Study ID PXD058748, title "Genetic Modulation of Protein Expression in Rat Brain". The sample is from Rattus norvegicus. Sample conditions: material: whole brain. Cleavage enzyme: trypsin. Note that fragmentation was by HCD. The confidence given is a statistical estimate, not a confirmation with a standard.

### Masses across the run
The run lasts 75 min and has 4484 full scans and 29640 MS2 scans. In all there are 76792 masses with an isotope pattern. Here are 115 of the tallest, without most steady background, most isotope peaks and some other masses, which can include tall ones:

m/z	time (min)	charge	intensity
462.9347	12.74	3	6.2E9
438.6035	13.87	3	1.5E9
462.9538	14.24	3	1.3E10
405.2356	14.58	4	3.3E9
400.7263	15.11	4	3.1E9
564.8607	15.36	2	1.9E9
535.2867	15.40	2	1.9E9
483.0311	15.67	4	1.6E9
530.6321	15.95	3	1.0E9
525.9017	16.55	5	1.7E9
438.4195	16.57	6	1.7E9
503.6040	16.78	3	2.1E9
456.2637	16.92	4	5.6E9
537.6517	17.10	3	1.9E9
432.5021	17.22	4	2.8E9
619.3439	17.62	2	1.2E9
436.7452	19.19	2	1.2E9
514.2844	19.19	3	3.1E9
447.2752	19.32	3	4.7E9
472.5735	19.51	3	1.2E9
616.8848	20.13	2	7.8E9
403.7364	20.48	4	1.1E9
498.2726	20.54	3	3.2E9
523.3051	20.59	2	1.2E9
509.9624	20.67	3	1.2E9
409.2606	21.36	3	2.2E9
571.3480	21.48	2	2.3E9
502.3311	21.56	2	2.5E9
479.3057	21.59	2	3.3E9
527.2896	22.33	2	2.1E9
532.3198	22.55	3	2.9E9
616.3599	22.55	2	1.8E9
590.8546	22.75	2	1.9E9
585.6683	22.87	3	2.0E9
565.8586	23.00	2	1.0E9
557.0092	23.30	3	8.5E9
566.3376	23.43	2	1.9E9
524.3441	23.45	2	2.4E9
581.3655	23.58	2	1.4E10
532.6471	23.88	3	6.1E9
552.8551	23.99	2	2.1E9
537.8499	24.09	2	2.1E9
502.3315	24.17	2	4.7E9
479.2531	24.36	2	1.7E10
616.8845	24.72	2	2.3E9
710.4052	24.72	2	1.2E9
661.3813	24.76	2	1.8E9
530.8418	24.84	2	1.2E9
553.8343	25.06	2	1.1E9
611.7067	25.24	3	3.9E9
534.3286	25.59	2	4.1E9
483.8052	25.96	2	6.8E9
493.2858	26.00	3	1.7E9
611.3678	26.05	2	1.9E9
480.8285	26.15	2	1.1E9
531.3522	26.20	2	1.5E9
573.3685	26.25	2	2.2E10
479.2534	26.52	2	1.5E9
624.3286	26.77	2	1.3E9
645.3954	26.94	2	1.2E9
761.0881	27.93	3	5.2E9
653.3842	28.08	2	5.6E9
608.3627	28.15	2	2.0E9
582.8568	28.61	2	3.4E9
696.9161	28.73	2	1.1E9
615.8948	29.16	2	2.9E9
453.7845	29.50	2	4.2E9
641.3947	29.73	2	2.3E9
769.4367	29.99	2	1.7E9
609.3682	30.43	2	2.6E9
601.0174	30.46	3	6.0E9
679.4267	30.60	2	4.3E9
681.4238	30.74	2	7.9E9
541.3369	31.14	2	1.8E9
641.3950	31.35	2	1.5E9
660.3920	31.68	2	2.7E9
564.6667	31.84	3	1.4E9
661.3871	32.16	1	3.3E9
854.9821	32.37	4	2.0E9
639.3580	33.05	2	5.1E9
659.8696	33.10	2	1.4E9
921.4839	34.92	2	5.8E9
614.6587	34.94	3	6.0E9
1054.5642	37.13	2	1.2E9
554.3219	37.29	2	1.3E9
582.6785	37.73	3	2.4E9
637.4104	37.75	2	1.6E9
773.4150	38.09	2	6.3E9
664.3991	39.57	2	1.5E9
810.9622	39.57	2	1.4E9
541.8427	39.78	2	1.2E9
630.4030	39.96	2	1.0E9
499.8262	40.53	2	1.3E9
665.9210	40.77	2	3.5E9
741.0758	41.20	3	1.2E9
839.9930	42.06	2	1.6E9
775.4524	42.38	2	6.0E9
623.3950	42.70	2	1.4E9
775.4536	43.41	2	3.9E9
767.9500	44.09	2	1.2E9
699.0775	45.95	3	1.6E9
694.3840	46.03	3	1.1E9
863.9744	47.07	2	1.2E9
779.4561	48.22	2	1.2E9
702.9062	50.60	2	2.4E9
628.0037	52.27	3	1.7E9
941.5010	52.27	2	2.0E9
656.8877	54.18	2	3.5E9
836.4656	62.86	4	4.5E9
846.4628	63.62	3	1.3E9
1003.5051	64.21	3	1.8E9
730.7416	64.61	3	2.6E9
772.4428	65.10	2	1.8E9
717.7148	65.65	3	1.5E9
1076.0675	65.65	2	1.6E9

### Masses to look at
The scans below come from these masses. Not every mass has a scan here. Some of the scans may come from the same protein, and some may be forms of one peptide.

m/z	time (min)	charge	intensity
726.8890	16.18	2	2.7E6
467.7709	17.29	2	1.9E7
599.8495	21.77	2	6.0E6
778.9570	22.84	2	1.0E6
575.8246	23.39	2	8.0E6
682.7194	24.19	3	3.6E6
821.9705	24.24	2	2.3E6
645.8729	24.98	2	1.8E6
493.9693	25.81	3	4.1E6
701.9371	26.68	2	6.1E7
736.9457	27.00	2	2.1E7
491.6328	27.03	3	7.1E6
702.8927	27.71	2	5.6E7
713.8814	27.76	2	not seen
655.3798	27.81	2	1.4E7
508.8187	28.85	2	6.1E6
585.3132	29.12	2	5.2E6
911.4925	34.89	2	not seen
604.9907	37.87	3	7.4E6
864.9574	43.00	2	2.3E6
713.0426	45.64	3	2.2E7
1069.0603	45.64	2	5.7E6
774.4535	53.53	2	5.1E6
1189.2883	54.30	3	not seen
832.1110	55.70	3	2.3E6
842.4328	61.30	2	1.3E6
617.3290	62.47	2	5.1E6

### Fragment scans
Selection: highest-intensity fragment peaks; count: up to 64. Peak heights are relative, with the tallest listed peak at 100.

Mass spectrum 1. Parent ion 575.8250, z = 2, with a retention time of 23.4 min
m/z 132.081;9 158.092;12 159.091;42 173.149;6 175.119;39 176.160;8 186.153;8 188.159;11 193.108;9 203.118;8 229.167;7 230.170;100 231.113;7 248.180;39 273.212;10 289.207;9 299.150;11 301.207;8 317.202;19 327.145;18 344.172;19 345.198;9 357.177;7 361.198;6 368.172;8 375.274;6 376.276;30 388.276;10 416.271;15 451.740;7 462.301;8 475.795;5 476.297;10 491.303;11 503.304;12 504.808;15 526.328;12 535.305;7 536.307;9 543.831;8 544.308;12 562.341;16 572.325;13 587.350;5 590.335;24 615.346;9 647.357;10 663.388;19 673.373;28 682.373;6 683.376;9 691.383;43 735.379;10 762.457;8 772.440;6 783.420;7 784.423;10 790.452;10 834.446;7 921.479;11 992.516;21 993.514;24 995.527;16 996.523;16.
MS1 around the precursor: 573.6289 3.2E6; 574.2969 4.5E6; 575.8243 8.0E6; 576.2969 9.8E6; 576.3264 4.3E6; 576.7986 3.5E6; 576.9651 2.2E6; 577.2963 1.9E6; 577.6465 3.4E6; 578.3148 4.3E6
Explained peaks: 158.092 [y1-NH3] | 159.091 [imm(W)] | 175.119 [y1] | 230.170 [intact tag] | 289.207 [a1] | 317.202 [b1] | 344.172 [y2-NH3] | 361.198 [y2] | 388.276 [a2] | 416.271 [b2] | 503.304 [b3] | 562.341 [a4] | 572.325 [b4-H2O] | 590.335 [b4] | 663.388 [a5] | 673.373 [b5-H2O] | 691.383 [b5] | 735.379 [y6] | 762.457 [a6] | 772.440 [b6-H2O] | 790.452 [b6] | 834.446 [y7]
Peptide: [TMT6plex]-SVSSTVWR
P(correct): 99%
Source protein: G protein regulated inducer of neurite outgrowth 2 (Gprin2, D3ZH78)

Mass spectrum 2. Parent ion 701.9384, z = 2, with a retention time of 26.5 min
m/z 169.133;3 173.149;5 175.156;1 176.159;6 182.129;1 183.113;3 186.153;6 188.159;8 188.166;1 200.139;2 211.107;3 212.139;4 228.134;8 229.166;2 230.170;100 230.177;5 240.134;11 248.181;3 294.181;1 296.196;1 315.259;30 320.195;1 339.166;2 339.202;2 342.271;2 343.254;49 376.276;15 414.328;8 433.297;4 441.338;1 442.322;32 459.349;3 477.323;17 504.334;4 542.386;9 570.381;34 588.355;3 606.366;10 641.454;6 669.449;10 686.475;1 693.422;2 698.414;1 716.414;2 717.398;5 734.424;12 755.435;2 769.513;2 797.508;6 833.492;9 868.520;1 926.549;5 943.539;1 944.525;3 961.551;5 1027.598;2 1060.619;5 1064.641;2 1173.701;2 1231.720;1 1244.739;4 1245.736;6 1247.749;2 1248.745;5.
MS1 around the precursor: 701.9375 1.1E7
Explained peaks: 200.139 [internal VQ-CO] | 228.134 [internal VQ] | 230.170 [intact tag] | 315.259 [a1] | 343.254 [b1] | 376.276 [y1] | 414.328 [a2] | 442.322 [b2] | 477.323 [y2] | 542.386 [a3] | 570.381 [b3] | 588.355 [y3-H2O] | 606.366 [y3] | 641.454 [a4] | 669.449 [b4] | 693.422 [prec-NH3^2+] | 716.414 [y4-H2O] | 717.398 [y4-NH3] | 734.424 [y4] | 769.513 [a5] | 797.508 [b5] | 833.492 [y5] | 926.549 [b6] | 943.539 [y6-H2O] | 944.525 [y6-NH3] | 961.551 [y6] | 1027.598 [b7] | 1060.619 [y7]
Peptide: [TMT6plex]-LVQVQETK[TMT6plex]
P(correct): 99%
Source protein: T-kininogen 2 (P08932)

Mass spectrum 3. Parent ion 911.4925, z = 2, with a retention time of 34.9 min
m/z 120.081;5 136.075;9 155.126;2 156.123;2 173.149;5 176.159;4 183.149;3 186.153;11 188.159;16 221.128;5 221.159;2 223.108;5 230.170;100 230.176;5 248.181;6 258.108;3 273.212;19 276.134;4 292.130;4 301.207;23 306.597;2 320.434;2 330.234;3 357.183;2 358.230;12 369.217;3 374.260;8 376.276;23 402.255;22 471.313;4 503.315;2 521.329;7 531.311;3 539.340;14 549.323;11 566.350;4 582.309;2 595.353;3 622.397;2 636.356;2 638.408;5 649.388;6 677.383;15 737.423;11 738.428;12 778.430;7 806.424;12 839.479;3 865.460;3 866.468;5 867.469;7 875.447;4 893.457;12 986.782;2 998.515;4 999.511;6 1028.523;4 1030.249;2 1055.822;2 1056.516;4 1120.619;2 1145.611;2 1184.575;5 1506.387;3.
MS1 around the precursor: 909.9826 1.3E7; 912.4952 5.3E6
Explained peaks: 120.081 [imm(F)] | 136.075 [imm(Y)] | 230.170 [intact tag] | 258.108 [internal QE] | 273.212 [a1] | 276.134 [internal FQ] | 292.130 [internal YQ] | 301.207 [b1] | 374.260 [a2] | 376.276 [y1] | 402.255 [b2] | 521.329 [a3] | 531.311 [b3-H2O] | 539.340 [y2] | 549.323 [b3] | 638.408 [y3] | 649.388 [a4] | 677.383 [b4] | 778.430 [a5] | 806.424 [b5] | 865.460 [a6] | 875.447 [b6-H2O] | 893.457 [b6] | 1028.523 [a7] | 1056.516 [b7] | 1145.611 [y7] | 1184.575 [b8]
Peptide: [TMT6plex]-ATFQESYQVYK[TMT6plex]
P(correct): 99%
Source protein: Arginyl-tRNA--protein transferase 1 (Ate1, A0A8I6AL43)

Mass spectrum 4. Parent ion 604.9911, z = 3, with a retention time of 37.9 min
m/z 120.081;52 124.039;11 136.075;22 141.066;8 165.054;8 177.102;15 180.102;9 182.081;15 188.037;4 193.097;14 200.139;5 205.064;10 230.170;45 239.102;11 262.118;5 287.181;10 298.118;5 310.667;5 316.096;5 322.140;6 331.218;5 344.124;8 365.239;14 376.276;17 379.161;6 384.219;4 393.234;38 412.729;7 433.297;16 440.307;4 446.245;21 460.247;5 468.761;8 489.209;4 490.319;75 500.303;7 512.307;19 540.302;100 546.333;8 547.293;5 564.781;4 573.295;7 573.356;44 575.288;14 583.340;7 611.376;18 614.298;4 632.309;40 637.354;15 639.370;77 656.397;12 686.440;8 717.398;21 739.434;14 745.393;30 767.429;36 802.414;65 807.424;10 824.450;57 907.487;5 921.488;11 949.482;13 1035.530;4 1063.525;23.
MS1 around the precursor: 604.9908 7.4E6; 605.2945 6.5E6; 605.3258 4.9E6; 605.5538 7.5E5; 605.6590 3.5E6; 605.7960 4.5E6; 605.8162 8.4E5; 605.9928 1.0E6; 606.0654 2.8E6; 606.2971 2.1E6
Explained peaks: 120.081 [imm(F)] | 230.170 [intact tag] | 310.667 [y4-NH3^2+] | 331.218 [b1] | 376.276 [y1] | 433.297 [y2] | 446.245 [b2] | 490.319 [y3] | 547.293 [a3] | 573.356 [y4-CH4SO] | 575.288 [b3] | 614.298 [b4-H2O] | 632.309 [b4] | 637.354 [y4] | 686.440 [y5-CH4SO] | 717.398 [a5] | 745.393 [b5] | 802.414 [b6] | 921.488 [a7] | 949.482 [b7] | 1035.530 [a8] | 1063.525 [b8]
Peptide: [TMT6plex]-TDEGLGFNIM[Oxidation]GGK[TMT6plex]
P(correct): 99%
Source protein: Protein lin-7 homolog B (Lin7b, Q9Z252)

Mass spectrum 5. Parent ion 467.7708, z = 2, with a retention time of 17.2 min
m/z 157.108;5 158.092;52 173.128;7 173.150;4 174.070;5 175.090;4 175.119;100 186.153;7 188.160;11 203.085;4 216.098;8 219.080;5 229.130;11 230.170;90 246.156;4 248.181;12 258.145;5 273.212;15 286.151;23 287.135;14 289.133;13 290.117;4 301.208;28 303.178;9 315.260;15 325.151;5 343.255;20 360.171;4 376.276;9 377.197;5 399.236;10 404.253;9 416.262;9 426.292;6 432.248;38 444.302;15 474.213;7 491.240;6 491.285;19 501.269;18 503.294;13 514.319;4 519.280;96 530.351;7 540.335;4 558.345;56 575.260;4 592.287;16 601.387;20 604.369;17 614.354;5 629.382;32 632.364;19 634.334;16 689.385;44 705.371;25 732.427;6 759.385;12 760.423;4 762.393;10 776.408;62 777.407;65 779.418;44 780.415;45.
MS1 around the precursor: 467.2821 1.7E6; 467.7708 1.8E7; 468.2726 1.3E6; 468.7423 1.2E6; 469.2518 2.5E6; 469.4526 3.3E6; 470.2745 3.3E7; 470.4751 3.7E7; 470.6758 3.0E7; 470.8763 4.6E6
Explained peaks: 157.108 [y1-H2O] | 158.092 [y1-NH3] | 175.119 [y1] | 219.080 [internal MS] | 229.130 [y2-NH3] | 230.170 [intact tag] | 246.156 [y2] | 258.145 [internal SIG] | 273.212 [a1] | 286.151 [y3-NH3] | 301.208 [b1] | 303.178 [y3] | 399.236 [y4-NH3] | 404.253 [a2] | 416.262 [y4] | 432.248 [b2] | 491.285 [a3] | 501.269 [b3-H2O] | 503.294 [y5] | 519.280 [b3] | 604.369 [a4] | 614.354 [b4-H2O] | 632.364 [b4] | 634.334 [y6] | 689.385 [b5] | 732.427 [a6] | 760.423 [b6]
Peptide: [TMT6plex]-AMSIGAR
P(correct): 99%
Source protein: Proteasome subunit alpha type-1 (Psma1, P18420)

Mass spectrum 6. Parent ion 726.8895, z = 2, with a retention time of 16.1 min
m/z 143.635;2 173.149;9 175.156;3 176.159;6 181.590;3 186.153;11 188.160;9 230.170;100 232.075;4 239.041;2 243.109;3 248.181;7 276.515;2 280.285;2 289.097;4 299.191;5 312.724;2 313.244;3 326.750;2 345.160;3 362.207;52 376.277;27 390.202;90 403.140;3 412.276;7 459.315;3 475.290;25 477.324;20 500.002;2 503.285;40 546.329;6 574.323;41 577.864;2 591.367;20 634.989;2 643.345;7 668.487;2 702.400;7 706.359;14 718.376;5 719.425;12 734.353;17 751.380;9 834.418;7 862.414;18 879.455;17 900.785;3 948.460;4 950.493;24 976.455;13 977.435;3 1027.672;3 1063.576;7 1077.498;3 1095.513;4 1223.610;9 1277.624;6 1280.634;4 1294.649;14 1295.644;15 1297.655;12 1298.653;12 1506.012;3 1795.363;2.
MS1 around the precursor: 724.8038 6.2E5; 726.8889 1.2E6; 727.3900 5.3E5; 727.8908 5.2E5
Explained peaks: 230.170 [intact tag] | 232.075 [internal AC[Carbamidomethyl]] | 243.109 [internal QN] | 289.097 [internal C[Carbamidomethyl]Q] | 345.160 [internal IAC[Carbamidomethyl]] | 362.207 [a1] | 376.277 [y1] | 390.202 [b1] | 403.140 [internal C[Carbamidomethyl]QN] | 459.315 [y2-H2O] | 475.290 [a2] | 477.324 [y2] | 503.285 [b2] | 546.329 [a3] | 574.323 [b3] | 591.367 [y3] | 702.400 [y4-NH3] | 706.359 [a4] | 718.376 [prec-NH3^2+] | 719.425 [y4] | 734.353 [b4] | 834.418 [a5] | 862.414 [b5] | 879.455 [y5] | 948.460 [a6] | 950.493 [y6] | 976.455 [b6] | 1063.576 [y7] | 1077.498 [b7]
Peptide: [TMT6plex]-C[Carbamidomethyl]IAC[Carbamidomethyl]QNTK[TMT6plex]
P(correct): 99%
Source protein: E3 SUMO-protein ligase RanBP2 (Ranbp2, A0A8I5YC36)

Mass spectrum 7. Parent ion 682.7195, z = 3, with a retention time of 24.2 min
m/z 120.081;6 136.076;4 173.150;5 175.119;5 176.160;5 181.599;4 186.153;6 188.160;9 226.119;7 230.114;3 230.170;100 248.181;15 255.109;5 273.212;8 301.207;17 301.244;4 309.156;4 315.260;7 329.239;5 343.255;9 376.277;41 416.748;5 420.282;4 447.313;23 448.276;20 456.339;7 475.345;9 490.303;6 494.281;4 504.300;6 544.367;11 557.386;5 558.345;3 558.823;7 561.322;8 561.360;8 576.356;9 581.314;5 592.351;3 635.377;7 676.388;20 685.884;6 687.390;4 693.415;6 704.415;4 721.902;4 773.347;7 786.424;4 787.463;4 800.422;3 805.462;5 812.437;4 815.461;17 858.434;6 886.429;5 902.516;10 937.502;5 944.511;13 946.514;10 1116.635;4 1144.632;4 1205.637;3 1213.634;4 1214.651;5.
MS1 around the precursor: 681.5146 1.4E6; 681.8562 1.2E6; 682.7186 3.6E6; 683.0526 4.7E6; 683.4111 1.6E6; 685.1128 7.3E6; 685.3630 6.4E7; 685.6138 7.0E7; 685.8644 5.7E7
Explained peaks: 120.081 [imm(F)] | 230.170 [intact tag] | 273.212 [a1] | 301.207 [b1] | 376.277 [y1] | 416.748 [b5^2+] | 420.282 [a2] | 447.313 [y2] | 448.276 [b2] | 558.345 [y3-H2O] | 561.360 [b3] | 576.356 [y3] | 676.388 [b4] | 685.884 [y10^2+] | 687.390 [y4-NH3] | 704.415 [y4] | 800.422 [b12^2+] | 805.462 [y5] | 815.461 [b5-NH3] | 902.516 [y6] | 1116.635 [a8] | 1144.632 [b8] | 1214.651 [y9]
Peptide: [TMT6plex]-AFLDRPSQPTQEAK[TMT6plex]
P(correct): 99%
Source protein: Thioredoxin-interacting protein (Txnip, Q5M7W1)

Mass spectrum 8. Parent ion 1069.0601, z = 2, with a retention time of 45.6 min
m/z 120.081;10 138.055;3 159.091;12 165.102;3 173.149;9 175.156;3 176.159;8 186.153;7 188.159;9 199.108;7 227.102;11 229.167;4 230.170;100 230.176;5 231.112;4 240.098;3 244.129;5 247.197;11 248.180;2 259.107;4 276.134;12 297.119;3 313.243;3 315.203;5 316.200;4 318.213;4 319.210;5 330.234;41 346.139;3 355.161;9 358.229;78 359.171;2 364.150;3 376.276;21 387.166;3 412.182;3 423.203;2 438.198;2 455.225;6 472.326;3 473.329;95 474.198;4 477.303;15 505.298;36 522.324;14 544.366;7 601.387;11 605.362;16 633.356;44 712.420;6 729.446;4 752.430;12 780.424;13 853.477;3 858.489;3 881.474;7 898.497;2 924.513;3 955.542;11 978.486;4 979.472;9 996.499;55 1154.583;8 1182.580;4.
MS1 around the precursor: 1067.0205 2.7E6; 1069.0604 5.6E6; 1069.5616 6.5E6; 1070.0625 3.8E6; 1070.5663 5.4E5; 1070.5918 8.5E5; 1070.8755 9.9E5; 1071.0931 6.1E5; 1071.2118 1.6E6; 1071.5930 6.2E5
Explained peaks: 120.081 [imm(F)] | 159.091 [imm(W)] | 199.108 [internal PE-CO] | 227.102 [internal PE] | 230.170 [intact tag] | 276.134 [internal FQ] | 330.234 [a1] | 346.139 [internal FTD-H2O] | 355.161 [internal PEQ] | 358.229 [b1] | 364.150 [internal FTD] | 376.276 [y1] | 412.182 [internal PEQG] | 423.203 [internal FQF] | 473.329 [y2] | 477.303 [a2] | 505.298 [b2] | 544.366 [y3] | 601.387 [y4] | 605.362 [a3] | 633.356 [b3] | 712.420 [y5-NH3] | 729.446 [y5] | 752.430 [a4] | 780.424 [b4] | 853.477 [a5] | 858.489 [y6] | 881.474 [b5] | 955.542 [y7] | 978.486 [b6-H2O] | 979.472 [b6-NH3] | 996.499 [b6] | 1154.583 [a7] | 1182.580 [b7]
Peptide: [TMT6plex]-QFQFTDWPEQGAPK[TMT6plex]
P(correct): 99%
Source protein: Receptor-type tyrosine-protein phosphatase S (Ptprs, Q64605)

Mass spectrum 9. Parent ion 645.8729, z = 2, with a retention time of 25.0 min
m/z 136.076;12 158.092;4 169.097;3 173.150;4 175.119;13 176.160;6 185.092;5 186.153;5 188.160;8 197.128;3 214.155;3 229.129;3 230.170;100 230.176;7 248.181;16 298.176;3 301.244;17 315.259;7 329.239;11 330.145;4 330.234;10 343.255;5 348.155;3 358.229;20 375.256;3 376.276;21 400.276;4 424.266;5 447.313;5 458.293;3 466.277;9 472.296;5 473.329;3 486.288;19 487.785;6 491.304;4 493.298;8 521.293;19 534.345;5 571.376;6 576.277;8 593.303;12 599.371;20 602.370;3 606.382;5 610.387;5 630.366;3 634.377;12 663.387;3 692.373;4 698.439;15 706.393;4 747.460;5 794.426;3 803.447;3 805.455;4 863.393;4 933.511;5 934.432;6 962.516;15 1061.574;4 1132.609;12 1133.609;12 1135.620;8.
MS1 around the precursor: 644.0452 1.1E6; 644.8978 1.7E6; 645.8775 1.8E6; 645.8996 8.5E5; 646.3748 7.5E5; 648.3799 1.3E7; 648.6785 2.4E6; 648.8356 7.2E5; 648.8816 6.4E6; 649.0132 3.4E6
Explained peaks: 136.076 [imm(Y)] | 158.092 [y1-NH3] | 175.119 [y1] | 229.129 [y2-NH3] | 230.170 [intact tag] | 330.145 [internal PSY-H2O] | 330.234 [a1] | 348.155 [internal PSY] | 358.229 [b1] | 458.293 [a2] | 486.288 [b2] | 571.376 [a3] | 576.277 [y5-NH3] | 593.303 [y5] | 599.371 [b3] | 692.373 [y6] | 698.439 [b4] | 805.455 [y7] | 933.511 [y8]
Peptide: [TMT6plex]-QQLVPSYAR
P(correct): 99%
Source protein: Complement C2 (Q7TP05)

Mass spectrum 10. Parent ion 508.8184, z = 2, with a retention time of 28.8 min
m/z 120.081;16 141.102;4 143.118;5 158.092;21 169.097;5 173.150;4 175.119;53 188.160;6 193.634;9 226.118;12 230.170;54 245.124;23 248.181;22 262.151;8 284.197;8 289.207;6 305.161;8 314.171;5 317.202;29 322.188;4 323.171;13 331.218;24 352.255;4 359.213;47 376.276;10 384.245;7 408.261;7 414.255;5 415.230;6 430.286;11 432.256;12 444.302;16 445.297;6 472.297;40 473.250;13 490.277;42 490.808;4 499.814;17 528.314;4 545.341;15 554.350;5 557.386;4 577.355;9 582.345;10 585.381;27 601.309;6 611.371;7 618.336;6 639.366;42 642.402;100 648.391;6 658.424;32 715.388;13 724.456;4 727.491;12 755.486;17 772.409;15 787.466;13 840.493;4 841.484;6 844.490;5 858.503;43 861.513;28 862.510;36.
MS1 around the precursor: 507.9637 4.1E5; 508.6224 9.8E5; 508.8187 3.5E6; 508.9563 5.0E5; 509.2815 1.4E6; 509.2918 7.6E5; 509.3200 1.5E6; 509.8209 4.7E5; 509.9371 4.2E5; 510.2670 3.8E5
Explained peaks: 158.092 [y1-NH3] | 175.119 [y1] | 230.170 [intact tag] | 245.124 [y2-NH3] | 262.151 [y2] | 284.197 [internal ILG] | 331.218 [a1] | 359.213 [b1] | 415.230 [y4-NH3] | 432.256 [y4] | 444.302 [a2] | 472.297 [b2] | 499.814 [prec-H2O^2+] | 528.314 [y5-NH3] | 545.341 [y5] | 557.386 [a3] | 585.381 [b3] | 642.402 [b4] | 658.424 [y6] | 727.491 [a5] | 755.486 [b5]
Peptide: [TMT6plex]-EILGISR
P(correct): 99%
Source protein: Complement C2 (Q7TP05)

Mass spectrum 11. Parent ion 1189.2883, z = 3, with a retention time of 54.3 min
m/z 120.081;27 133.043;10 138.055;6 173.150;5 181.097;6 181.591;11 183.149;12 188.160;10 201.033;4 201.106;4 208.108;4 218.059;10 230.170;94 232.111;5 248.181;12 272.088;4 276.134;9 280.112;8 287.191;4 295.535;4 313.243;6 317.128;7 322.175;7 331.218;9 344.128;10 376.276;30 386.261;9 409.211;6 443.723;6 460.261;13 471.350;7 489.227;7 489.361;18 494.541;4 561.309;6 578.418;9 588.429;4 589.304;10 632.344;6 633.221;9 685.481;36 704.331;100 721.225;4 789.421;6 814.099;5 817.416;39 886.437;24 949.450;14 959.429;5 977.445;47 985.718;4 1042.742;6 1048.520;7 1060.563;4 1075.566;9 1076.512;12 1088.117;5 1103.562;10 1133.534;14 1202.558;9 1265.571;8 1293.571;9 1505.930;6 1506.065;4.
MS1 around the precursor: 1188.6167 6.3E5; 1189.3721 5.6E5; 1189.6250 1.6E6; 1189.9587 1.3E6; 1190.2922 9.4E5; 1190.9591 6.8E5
Explained peaks: 120.081 [imm(F)] | 133.043 [imm(C(cam))] | 218.059 [internal GC[Carbamidomethyl]] | 230.170 [intact tag] | 276.134 [internal FQ] | 317.128 [internal C[Carbamidomethyl]VG] | 331.218 [b1] | 344.128 [internal PMD] | 376.276 [y1] | 460.261 [b2] | 471.350 [y2-H2O] | 489.361 [y2] | 561.309 [a3] | 578.418 [y6^2+] | 588.429 [y3] | 589.304 [b3] | 633.221 [internal PMDSSD] | 685.481 [y4] | 704.331 [b4] | 789.421 [a5] | 817.416 [b5] | 949.450 [a6] | 959.429 [b6-H2O] | 977.445 [b6] | 1042.742 [y5] | 1048.520 [a7] | 1076.512 [b7] | 1133.534 [b8] | 1265.571 [a9] | 1293.571 [b9]
Peptide: [TMT6plex]-TEEDLC[Carbamidomethyl]VGC[Carbamidomethyl]FQPIPMDSSDLK[TMT6plex]PVLK[TMT6plex]
P(correct): 99%
Source protein: T-kininogen 2 (P08932) (or a close relative)

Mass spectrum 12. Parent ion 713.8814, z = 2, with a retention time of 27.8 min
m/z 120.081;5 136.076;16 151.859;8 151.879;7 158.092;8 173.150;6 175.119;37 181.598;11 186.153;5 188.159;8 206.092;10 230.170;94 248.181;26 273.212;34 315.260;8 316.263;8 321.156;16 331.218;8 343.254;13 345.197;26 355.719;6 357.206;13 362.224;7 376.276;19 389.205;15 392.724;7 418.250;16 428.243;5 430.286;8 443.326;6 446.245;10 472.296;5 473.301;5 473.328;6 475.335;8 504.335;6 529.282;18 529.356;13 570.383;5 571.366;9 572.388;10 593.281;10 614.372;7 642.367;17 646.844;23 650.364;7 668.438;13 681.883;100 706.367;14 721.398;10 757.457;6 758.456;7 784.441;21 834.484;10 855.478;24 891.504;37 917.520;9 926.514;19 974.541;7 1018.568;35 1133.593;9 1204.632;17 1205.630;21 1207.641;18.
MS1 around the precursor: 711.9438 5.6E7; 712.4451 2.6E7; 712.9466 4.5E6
Explained peaks: 136.076 [imm(Y)] | 158.092 [y1-NH3] | 175.119 [y1] | 230.170 [intact tag] | 321.156 [y2-NH3] | 345.197 [b1] | 418.250 [a2] | 446.245 [b2] | 529.282 [b3-CH4SO] | 593.281 [b3] | 642.367 [b4-CH4SO] | 650.364 [y6] | 681.883 [prec-CH4SO^2+] | 706.367 [b4] | 721.398 [y7] | 784.441 [b6-CH4SO] | 834.484 [y8] | 855.478 [b7-CH4SO] | 917.520 [y9-CH4SO] | 926.514 [b8-CH4SO] | 1018.568 [y10-CH4SO]
Peptide: [TMT6plex]-DTM[Oxidation]LAAAAVYR
P(correct): 99%
Source protein: Arginine-hydroxylase NDUFAF5, mitochondrial (Ndufaf5, B2GV71)

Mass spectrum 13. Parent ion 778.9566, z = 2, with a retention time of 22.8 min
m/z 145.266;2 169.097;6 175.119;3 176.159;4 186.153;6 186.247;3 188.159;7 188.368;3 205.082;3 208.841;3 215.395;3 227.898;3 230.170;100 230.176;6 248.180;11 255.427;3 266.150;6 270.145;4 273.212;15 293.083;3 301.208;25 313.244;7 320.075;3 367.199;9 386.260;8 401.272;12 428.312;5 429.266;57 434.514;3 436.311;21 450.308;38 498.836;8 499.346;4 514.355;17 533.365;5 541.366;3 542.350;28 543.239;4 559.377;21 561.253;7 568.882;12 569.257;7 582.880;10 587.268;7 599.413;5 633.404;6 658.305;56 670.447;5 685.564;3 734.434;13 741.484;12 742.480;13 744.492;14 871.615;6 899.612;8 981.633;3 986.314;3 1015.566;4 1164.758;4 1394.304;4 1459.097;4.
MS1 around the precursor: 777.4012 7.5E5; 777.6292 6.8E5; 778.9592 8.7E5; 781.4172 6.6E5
Explained peaks: 169.097 [internal PA] | 205.082 [y2] | 230.170 [intact tag] | 266.150 [internal PPA] | 270.145 [internal PAT] | 273.212 [a1] | 301.208 [b1] | 367.199 [internal PPAT] | 401.272 [a2] | 429.266 [b2] | 498.836 [b5^2+] | 514.355 [a3] | 542.350 [b3] | 543.239 [y6-H2O] | 561.253 [y6] | 569.257 [internal PPATSD] | 582.880 [b7^2+] | 599.413 [internal QLK[TMT6plex]] | 633.404 [b8^2+] | 658.305 [y7] | 734.434 [b10^2+] | 871.615 [a4] | 899.612 [b4] | 1015.566 [y8] | 1164.758 [b7]
Peptide: [TMT6plex]-AQLK[TMT6plex]PPATSDA
P(correct): 99%
Source protein: Integrin subunit alpha 5 (Itga5, A0A0G2K1E2)

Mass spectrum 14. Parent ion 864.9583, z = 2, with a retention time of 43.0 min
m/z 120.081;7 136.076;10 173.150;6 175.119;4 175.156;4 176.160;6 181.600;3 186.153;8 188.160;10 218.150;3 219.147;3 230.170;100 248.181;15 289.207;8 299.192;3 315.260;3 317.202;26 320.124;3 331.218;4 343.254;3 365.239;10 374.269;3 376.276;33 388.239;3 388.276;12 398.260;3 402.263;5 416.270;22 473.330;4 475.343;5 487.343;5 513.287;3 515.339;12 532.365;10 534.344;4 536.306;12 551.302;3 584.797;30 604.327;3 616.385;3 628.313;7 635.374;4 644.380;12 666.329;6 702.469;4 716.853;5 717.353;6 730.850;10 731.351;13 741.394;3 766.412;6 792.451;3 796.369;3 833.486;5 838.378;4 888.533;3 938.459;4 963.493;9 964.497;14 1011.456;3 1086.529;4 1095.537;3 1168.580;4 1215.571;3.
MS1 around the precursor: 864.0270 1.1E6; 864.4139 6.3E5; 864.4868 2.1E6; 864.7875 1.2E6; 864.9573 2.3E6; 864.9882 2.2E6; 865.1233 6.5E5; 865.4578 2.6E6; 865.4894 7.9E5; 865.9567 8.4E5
Explained peaks: 120.081 [imm(F)] | 230.170 [intact tag] | 289.207 [a1] | 317.202 [b1] | 320.124 [internal FGD] | 376.276 [y1] | 388.276 [a2] | 398.260 [b2-H2O] | 416.270 [b2] | 487.343 [a3] | 515.339 [b3] | 536.306 [y2] | 616.385 [a4] | 635.374 [y3] | 644.380 [b4] | 766.412 [y4] | 938.459 [y6] | 963.493 [b7]
Peptide: [TMT6plex]-SVVEFGDMVC[Carbamidomethyl]K[TMT6plex]
P(correct): 99%
Source protein: Transcriptional regulator ATRX (Atrx, P70486)

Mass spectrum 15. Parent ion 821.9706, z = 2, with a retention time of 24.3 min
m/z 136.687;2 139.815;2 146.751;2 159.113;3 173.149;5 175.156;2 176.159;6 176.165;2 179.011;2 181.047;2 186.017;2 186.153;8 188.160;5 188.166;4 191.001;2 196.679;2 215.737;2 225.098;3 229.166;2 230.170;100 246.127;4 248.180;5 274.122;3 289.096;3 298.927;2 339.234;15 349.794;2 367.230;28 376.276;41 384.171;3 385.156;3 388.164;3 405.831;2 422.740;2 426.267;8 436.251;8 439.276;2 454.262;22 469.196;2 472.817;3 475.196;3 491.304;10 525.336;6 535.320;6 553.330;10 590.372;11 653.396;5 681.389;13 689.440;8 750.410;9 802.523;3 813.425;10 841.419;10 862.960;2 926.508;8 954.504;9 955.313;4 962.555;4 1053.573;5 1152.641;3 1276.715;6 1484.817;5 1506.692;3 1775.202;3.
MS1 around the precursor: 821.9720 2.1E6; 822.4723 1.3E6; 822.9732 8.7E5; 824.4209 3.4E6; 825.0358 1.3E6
Explained peaks: 230.170 [intact tag] | 246.127 [internal C[Carbamidomethyl]L-CO] | 274.122 [internal C[Carbamidomethyl]L] | 289.096 [internal QC[Carbamidomethyl]] | 339.234 [a1] | 367.230 [b1] | 376.276 [y1] | 388.164 [internal VQC[Carbamidomethyl]] | 426.267 [a2] | 436.251 [b2-H2O] | 454.262 [b2] | 475.196 [internal SVQC[Carbamidomethyl]] | 491.304 [y2] | 525.336 [a3] | 535.320 [b3-H2O] | 553.330 [b3] | 590.372 [y3] | 653.396 [a4] | 681.389 [b4] | 689.440 [y4] | 802.523 [y5] | 813.425 [a5] | 841.419 [b5] | 926.508 [a6] | 954.504 [b6] | 962.555 [y6] | 1053.573 [b7] | 1152.641 [b8] | 1276.715 [y9]
Peptide: [TMT6plex]-HSVQC[Carbamidomethyl]LVVDK[TMT6plex]
P(correct): 99%
Source protein: Rab proteins geranylgeranyltransferase component A (Chm, G3V607)

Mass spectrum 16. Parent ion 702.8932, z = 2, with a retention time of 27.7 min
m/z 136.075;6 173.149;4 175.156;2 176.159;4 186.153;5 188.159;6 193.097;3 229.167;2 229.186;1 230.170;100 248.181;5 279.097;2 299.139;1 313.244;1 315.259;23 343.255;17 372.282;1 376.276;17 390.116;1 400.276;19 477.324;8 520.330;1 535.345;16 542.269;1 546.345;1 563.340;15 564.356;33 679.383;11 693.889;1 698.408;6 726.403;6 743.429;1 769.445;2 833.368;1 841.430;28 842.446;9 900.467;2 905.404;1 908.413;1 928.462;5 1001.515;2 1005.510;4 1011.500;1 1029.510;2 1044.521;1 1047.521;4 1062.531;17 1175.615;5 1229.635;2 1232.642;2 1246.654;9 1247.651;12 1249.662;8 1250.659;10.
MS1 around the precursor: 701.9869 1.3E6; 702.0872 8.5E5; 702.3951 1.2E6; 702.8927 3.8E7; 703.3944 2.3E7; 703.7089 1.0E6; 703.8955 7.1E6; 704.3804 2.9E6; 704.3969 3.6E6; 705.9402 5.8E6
Explained peaks: 136.075 [imm(Y)] | 230.170 [intact tag] | 279.097 [internal YD] | 315.259 [a1] | 343.255 [b1] | 372.282 [a2] | 376.276 [y1] | 400.276 [b2] | 477.324 [y2] | 535.345 [a3] | 546.345 [y3-H2O] | 563.340 [b3] | 564.356 [y3] | 679.383 [y4] | 693.889 [prec-H2O^2+] | 698.408 [a4] | 726.403 [b4] | 841.430 [b5] | 842.446 [y5] | 900.467 [a6] | 928.462 [b6] | 1001.515 [a7] | 1005.510 [y6] | 1011.500 [b7-H2O] | 1029.510 [b7] | 1044.521 [y7-H2O] | 1062.531 [y7]
Peptide: [TMT6plex]-IGYYDSTK[TMT6plex]
P(correct): 99%
Source protein: Gamma-aminobutyric acid type B receptor subunit 1 (Gabbr1, Q9Z0U4)

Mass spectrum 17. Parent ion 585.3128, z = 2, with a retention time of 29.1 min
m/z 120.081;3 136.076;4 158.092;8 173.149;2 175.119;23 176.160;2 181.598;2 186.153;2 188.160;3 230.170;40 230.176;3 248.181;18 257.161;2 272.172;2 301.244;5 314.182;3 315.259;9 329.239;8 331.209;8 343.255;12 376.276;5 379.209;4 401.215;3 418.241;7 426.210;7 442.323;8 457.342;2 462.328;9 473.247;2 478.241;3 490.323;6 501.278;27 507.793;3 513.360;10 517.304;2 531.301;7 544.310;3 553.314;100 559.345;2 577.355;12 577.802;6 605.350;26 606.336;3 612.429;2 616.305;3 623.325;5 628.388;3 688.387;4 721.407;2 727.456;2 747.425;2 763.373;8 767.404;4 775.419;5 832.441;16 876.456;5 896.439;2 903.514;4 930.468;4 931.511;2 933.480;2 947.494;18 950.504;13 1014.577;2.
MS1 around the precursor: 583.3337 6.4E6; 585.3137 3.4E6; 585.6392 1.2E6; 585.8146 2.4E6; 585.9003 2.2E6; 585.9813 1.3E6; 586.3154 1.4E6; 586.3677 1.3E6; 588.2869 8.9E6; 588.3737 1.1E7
Explained peaks: 120.081 [imm(F)] | 158.092 [y1-NH3] | 175.119 [y1] | 230.170 [intact tag] | 257.161 [y2-NH3] | 314.182 [y3-NH3] | 315.259 [a1] | 331.209 [y3] | 343.255 [b1] | 401.215 [y4-NH3] | 418.241 [y4] | 462.328 [a2] | 490.323 [b2] | 501.278 [y5-CH4SO] | 553.314 [prec-CH4SO^2+] | 577.355 [a3] | 605.350 [b3] | 616.305 [y6-CH4SO] | 688.387 [b4-CH4SO] | 763.373 [y7-CH4SO] | 775.419 [b5-CH4SO] | 832.441 [b6-CH4SO] | 896.439 [b6] | 931.511 [b7-CH4SO]
Peptide: [TMT6plex]-LFDM[Oxidation]SGVR
P(correct): 99%
Source protein: WD repeat-containing protein 37 (Wdr37, A0ABK0LE87)

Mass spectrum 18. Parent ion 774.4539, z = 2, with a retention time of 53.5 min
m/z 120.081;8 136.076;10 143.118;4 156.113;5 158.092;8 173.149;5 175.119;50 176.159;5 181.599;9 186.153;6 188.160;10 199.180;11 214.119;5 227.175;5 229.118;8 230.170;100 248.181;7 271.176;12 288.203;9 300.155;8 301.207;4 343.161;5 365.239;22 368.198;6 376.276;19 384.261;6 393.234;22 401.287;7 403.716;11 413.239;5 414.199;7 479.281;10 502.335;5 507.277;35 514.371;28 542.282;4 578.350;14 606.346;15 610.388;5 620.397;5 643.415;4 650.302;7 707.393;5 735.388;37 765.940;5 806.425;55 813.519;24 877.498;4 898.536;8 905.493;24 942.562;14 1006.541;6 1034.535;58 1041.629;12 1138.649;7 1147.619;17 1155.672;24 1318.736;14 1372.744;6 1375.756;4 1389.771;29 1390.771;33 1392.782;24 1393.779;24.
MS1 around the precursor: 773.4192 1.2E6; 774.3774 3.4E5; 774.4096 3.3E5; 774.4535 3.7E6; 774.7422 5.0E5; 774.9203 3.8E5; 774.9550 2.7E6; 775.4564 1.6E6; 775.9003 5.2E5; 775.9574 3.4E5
Explained peaks: 136.076 [imm(Y)] | 158.092 [y1-NH3] | 175.119 [y1] | 199.180 [internal LL-CO] | 214.119 [internal NV] | 227.175 [internal LL] | 229.118 [internal VE] | 230.170 [intact tag] | 271.176 [y2-NH3] | 288.203 [y2] | 300.155 [internal VEA] | 343.161 [internal NVE] | 365.239 [a1] | 384.261 [y3-NH3] | 393.234 [b1] | 401.287 [y3] | 413.239 [internal AVEL] | 414.199 [internal NVEA] | 479.281 [a2] | 507.277 [b2] | 514.371 [y4] | 606.346 [b3] | 643.415 [y5] | 707.393 [a4] | 735.388 [b4] | 765.940 [prec-NH3^2+] | 806.425 [b5] | 813.519 [y7] | 877.498 [a6] | 905.493 [b6] | 942.562 [y8] | 1006.541 [a7] | 1034.535 [b7] | 1041.629 [y9] | 1138.649 [y10-NH3] | 1147.619 [b8] | 1155.672 [y10]
Peptide: [TMT6plex]-YNVEAVELLIR
P(correct): 99%
Source protein: CCR4-NOT transcription complex, subunit 1 (Cnot1, G3V7M0)

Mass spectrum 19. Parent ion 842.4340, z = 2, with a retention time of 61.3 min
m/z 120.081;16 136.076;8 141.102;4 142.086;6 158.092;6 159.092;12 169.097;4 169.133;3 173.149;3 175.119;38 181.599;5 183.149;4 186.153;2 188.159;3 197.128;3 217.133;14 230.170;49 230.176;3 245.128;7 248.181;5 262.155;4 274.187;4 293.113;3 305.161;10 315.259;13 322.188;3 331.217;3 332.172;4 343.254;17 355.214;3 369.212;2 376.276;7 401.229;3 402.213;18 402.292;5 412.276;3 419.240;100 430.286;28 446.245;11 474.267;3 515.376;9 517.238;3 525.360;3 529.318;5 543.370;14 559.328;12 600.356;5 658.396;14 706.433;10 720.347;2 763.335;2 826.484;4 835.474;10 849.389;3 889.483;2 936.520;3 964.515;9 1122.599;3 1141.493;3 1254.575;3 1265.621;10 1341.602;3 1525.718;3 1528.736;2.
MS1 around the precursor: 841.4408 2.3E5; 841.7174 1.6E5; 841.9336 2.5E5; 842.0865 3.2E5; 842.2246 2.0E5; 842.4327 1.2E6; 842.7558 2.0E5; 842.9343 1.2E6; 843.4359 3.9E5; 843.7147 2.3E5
Explained peaks: 120.081 [imm(F)] | 136.076 [imm(Y)] | 158.092 [y1-NH3] | 159.092 [imm(W)] | 175.119 [y1] | 217.133 [internal PF-CO] | 230.170 [intact tag] | 245.128 [internal PF] | 293.113 [internal YE] | 305.161 [y2-NH3] | 315.259 [a1] | 322.188 [y2] | 343.254 [b1] | 401.229 [y3-H2O] | 402.213 [y3-NH3] | 402.292 [a2] | 412.276 [b2-H2O] | 419.240 [y3] | 430.286 [b2] | 515.376 [a3] | 517.238 [y4-NH3] | 525.360 [b3-H2O] | 543.370 [b3] | 706.433 [b4] | 720.347 [y5] | 835.474 [b5] | 849.389 [y6] | 936.520 [a6] | 964.515 [b6] | 1141.493 [y8] | 1254.575 [y9] | 1265.621 [b8] | 1341.602 [y10]
Peptide: [TMT6plex]-LSIYEEWDPFR
P(correct): 99%
Source protein: TIAM Rac1 associated GEF 1 (Tiam1, A0ABK0LCY7)

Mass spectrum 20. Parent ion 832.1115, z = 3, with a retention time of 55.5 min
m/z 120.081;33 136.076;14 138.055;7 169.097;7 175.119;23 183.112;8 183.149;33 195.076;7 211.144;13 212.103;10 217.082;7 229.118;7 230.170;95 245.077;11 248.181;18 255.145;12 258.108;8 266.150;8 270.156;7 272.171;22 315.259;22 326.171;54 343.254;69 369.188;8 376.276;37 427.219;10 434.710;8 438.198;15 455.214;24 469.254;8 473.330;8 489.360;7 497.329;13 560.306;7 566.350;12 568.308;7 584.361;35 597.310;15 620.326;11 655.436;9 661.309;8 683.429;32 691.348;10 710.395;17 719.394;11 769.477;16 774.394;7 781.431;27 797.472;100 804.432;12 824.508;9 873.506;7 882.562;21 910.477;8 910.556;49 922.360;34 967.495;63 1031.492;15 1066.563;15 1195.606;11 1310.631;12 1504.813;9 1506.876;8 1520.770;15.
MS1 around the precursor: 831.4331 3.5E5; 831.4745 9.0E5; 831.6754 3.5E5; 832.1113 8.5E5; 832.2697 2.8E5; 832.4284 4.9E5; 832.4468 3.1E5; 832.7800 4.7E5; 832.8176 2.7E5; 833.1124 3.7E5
Explained peaks: 175.119 [y1] | 230.170 [intact tag] | 255.145 [y2-NH3] | 258.108 [internal GEA] | 272.171 [y2] | 315.259 [a1] | 326.171 [internal PLD] | 343.254 [b1] | 369.188 [y3-NH3] | 455.214 [internal PLDE] | 469.254 [y4-CH4SO] | 497.329 [b3] | 566.350 [b4-H2O] | 568.308 [internal PGSVNI] | 584.361 [b4] | 597.310 [y5-CH4SO] | 655.436 [a5] | 661.309 [y5] | 683.429 [b5] | 710.395 [y6-CH4SO] | 769.477 [a6] | 774.394 [y6] | 781.431 [y7-CH4SO] | 797.472 [b6] | 882.562 [a7] | 910.477 [y8-CH4SO] | 910.556 [b7] | 967.495 [y9-CH4SO] | 1031.492 [y9] | 1066.563 [y10-CH4SO] | 1195.606 [y11-CH4SO] | 1310.631 [y12-CH4SO] | 1520.770 [y14-CH4SO]
Peptide: [TMT6plex]-IPGSVNIPLDEVGEALQM[Oxidation]NPR
P(correct): 99%
Source protein: Thiosulfate sulfurtransferase like domain containing 3 (Tstd3, A0ABK0LHM8)

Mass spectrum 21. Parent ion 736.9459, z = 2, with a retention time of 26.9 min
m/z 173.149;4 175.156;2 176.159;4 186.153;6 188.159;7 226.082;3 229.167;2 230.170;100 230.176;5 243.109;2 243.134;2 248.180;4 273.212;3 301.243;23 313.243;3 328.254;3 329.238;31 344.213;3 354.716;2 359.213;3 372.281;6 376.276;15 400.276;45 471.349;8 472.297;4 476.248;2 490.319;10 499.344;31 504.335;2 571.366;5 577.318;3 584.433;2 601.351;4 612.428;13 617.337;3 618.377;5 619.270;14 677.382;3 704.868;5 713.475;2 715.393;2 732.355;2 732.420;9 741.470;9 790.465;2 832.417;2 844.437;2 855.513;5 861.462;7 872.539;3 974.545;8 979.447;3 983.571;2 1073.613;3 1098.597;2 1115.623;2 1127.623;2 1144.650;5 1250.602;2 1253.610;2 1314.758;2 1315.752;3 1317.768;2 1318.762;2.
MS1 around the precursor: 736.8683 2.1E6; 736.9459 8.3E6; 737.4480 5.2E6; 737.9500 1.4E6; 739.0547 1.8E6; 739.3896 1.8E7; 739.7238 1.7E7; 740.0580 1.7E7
Explained peaks: 230.170 [intact tag] | 243.109 [internal NQ] | 243.134 [internal LE] | 301.243 [a1] | 329.238 [b1] | 372.281 [a2] | 376.276 [y1] | 400.276 [b2] | 471.349 [a3] | 490.319 [y2] | 499.344 [b3] | 584.433 [a4] | 601.351 [y3-NH3] | 612.428 [b4] | 618.377 [y3] | 713.475 [a5] | 715.393 [y4-NH3] | 732.420 [y4] | 741.470 [b5] | 844.437 [y5-NH3] | 855.513 [b6] | 861.462 [y5] | 974.545 [y6] | 983.571 [b7] | 1073.613 [y7] | 1127.623 [y8-NH3] | 1144.650 [y8]
Peptide: [TMT6plex]-VAVLENQNK[TMT6plex]
P(correct): 99%
Source protein: Cyclic AMP-responsive element-binding protein 1 (Creb1, P15337)

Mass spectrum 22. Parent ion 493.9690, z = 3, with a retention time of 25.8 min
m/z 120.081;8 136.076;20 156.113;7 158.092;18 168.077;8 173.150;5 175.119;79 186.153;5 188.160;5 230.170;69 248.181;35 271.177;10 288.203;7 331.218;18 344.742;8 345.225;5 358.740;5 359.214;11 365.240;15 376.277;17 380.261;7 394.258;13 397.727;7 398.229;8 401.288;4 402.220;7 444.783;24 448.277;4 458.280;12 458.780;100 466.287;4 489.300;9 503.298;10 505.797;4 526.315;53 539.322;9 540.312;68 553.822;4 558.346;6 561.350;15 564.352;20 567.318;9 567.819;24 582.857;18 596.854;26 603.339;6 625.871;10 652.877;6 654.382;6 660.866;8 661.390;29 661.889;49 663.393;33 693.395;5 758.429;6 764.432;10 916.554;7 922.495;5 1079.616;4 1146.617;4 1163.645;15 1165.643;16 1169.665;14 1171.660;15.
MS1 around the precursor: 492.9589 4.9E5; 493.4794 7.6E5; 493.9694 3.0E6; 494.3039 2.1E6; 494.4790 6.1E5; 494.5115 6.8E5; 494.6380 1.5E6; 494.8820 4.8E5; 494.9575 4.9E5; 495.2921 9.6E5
Explained peaks: 136.076 [imm(Y)] | 158.092 [y1-NH3] | 175.119 [y1] | 230.170 [intact tag] | 271.177 [y2-NH3] | 288.203 [y2] | 331.218 [a1] | 358.740 [b2^2+] | 359.214 [b1] | 394.258 [b3^2+] | 401.288 [y3] | 458.780 [b4^2+] | 540.312 [b5^2+] | 558.346 [internal K[TMT6plex]AE] | 561.350 [y7^2+] | 564.352 [y4] | 596.854 [b6^2+] | 693.395 [y5] | 764.432 [y6] | 916.554 [b4] | 1079.616 [b5]
Peptide: [TMT6plex]-EK[TMT6plex]AEYLLR
P(correct): 99%
Source protein: CCR4-NOT transcription complex, subunit 1 (Cnot1, G3V7M0)

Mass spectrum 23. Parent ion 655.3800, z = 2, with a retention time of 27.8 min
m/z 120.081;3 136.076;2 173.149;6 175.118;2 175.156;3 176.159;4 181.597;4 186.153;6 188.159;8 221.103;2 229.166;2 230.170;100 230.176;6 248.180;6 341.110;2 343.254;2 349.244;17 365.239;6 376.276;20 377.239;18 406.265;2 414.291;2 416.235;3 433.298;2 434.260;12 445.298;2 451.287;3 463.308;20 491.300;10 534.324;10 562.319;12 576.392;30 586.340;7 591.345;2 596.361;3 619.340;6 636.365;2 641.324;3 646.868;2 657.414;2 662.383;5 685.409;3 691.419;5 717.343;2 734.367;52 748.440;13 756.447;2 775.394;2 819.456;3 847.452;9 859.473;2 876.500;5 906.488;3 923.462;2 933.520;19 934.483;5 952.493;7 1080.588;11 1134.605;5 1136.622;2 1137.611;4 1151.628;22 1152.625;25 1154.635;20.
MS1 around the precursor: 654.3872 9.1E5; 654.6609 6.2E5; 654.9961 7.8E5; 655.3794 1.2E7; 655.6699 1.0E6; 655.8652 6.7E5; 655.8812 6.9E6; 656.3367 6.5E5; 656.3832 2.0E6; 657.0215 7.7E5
Explained peaks: 120.081 [imm(F)] | 230.170 [intact tag] | 349.244 [a1] | 376.276 [y1] | 377.239 [b1] | 406.265 [a2] | 434.260 [b2] | 445.298 [y2-H2O] | 463.308 [y2] | 534.324 [a3] | 562.319 [b3] | 576.392 [y3] | 591.345 [a4] | 619.340 [b4] | 646.868 [prec-NH3^2+] | 691.419 [y4] | 717.343 [b5-NH3] | 734.367 [b5] | 748.440 [y5] | 819.456 [a6] | 847.452 [b6] | 859.473 [y6-NH3] | 876.500 [y6] | 906.488 [a7] | 933.520 [y7] | 934.483 [b7]
Peptide: [TMT6plex]-FGQGDLSK[TMT6plex]
P(correct): 99%
Source protein: E3 SUMO-protein ligase RanBP2 (Ranbp2, A0A8I5YC36)

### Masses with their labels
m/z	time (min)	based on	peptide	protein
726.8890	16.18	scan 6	[TMT6plex]-C[Carbamidomethyl]IAC[Carbamidomethyl]QNTK[TMT6plex]	Ranbp2
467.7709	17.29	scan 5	[TMT6plex]-AMSIGAR	Psma1
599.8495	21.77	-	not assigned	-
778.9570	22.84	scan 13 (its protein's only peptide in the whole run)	[TMT6plex]-AQLK[TMT6plex]PPATSDA	Itga5 (rests on one peptide)
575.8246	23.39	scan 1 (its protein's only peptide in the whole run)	[TMT6plex]-SVSSTVWR	Gprin2 (rests on one peptide)
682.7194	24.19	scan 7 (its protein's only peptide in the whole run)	[TMT6plex]-AFLDRPSQPTQEAK[TMT6plex]	Txnip (rests on one peptide)
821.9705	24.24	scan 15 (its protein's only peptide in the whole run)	[TMT6plex]-HSVQC[Carbamidomethyl]LVVDK[TMT6plex]	Chm (rests on one peptide)
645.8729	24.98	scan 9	[TMT6plex]-QQLVPSYAR	Complement C2 (Q7TP05)
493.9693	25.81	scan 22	[TMT6plex]-EK[TMT6plex]AEYLLR	Cnot1
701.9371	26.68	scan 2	[TMT6plex]-LVQVQETK[TMT6plex]	T-kininogen 2 (P08932)
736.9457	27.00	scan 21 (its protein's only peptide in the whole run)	[TMT6plex]-VAVLENQNK[TMT6plex]	Creb1 (rests on one peptide)
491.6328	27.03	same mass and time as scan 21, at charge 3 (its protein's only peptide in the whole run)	[TMT6plex]-VAVLENQNK[TMT6plex]	Creb1 (rests on one peptide)
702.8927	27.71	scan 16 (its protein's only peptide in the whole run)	[TMT6plex]-IGYYDSTK[TMT6plex]	Gabbr1 (rests on one peptide)
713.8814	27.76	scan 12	[TMT6plex]-DTM[Oxidation]LAAAAVYR	Ndufaf5
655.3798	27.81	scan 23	[TMT6plex]-FGQGDLSK[TMT6plex]	Ranbp2
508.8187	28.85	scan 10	[TMT6plex]-EILGISR	Complement C2 (Q7TP05)
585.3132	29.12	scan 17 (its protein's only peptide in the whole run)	[TMT6plex]-LFDM[Oxidation]SGVR	Wdr37 (rests on one peptide)
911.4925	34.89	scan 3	[TMT6plex]-ATFQESYQVYK[TMT6plex]	Ate1
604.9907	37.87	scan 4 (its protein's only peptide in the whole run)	[TMT6plex]-TDEGLGFNIM[Oxidation]GGK[TMT6plex]	Lin7b (rests on one peptide)
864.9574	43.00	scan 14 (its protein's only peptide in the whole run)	[TMT6plex]-SVVEFGDMVC[Carbamidomethyl]K[TMT6plex]	Atrx (rests on one peptide)
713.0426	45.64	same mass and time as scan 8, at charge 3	[TMT6plex]-QFQFTDWPEQGAPK[TMT6plex]	Ptprs
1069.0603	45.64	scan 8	[TMT6plex]-QFQFTDWPEQGAPK[TMT6plex]	Ptprs
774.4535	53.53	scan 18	[TMT6plex]-YNVEAVELLIR	Cnot1
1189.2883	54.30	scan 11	[TMT6plex]-TEEDLC[Carbamidomethyl]VGC[Carbamidomethyl]FQPIPMDSSDLK[TMT6plex]PVLK[TMT6plex]	T-kininogen 2 (P08932) (or a close relative)
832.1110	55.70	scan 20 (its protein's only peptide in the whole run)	[TMT6plex]-IPGSVNIPLDEVGEALQM[Oxidation]NPR	Tstd3 (rests on one peptide)
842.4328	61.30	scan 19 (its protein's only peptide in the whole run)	[TMT6plex]-LSIYEEWDPFR	Tiam1 (rests on one peptide)
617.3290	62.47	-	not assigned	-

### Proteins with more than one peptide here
- Scans 2 and 11: 2 peptides of T-kininogen 2 (P08932). These scans cover residues 136-160 and 387-394 of its 430 residues. 1 of the peptides could also come from a close relative.
- Scans 6 and 23: 2 peptides of E3 SUMO-protein ligase RanBP2 (Ranbp2, A0A8I5YC36). These scans cover residues 1430-1437 and 1453-1460 of its 3114 residues.
- Scans 9 and 10: 2 peptides of Complement C2 (Q7TP05). These scans cover residues 211-217 and 1083-1091 of its 1116 residues.
- Scans 18 and 22: 2 peptides of CCR4-NOT transcription complex, subunit 1 (Cnot1, G3V7M0). These scans cover residues 1723-1733 and 1850-1857 of its 2376 residues.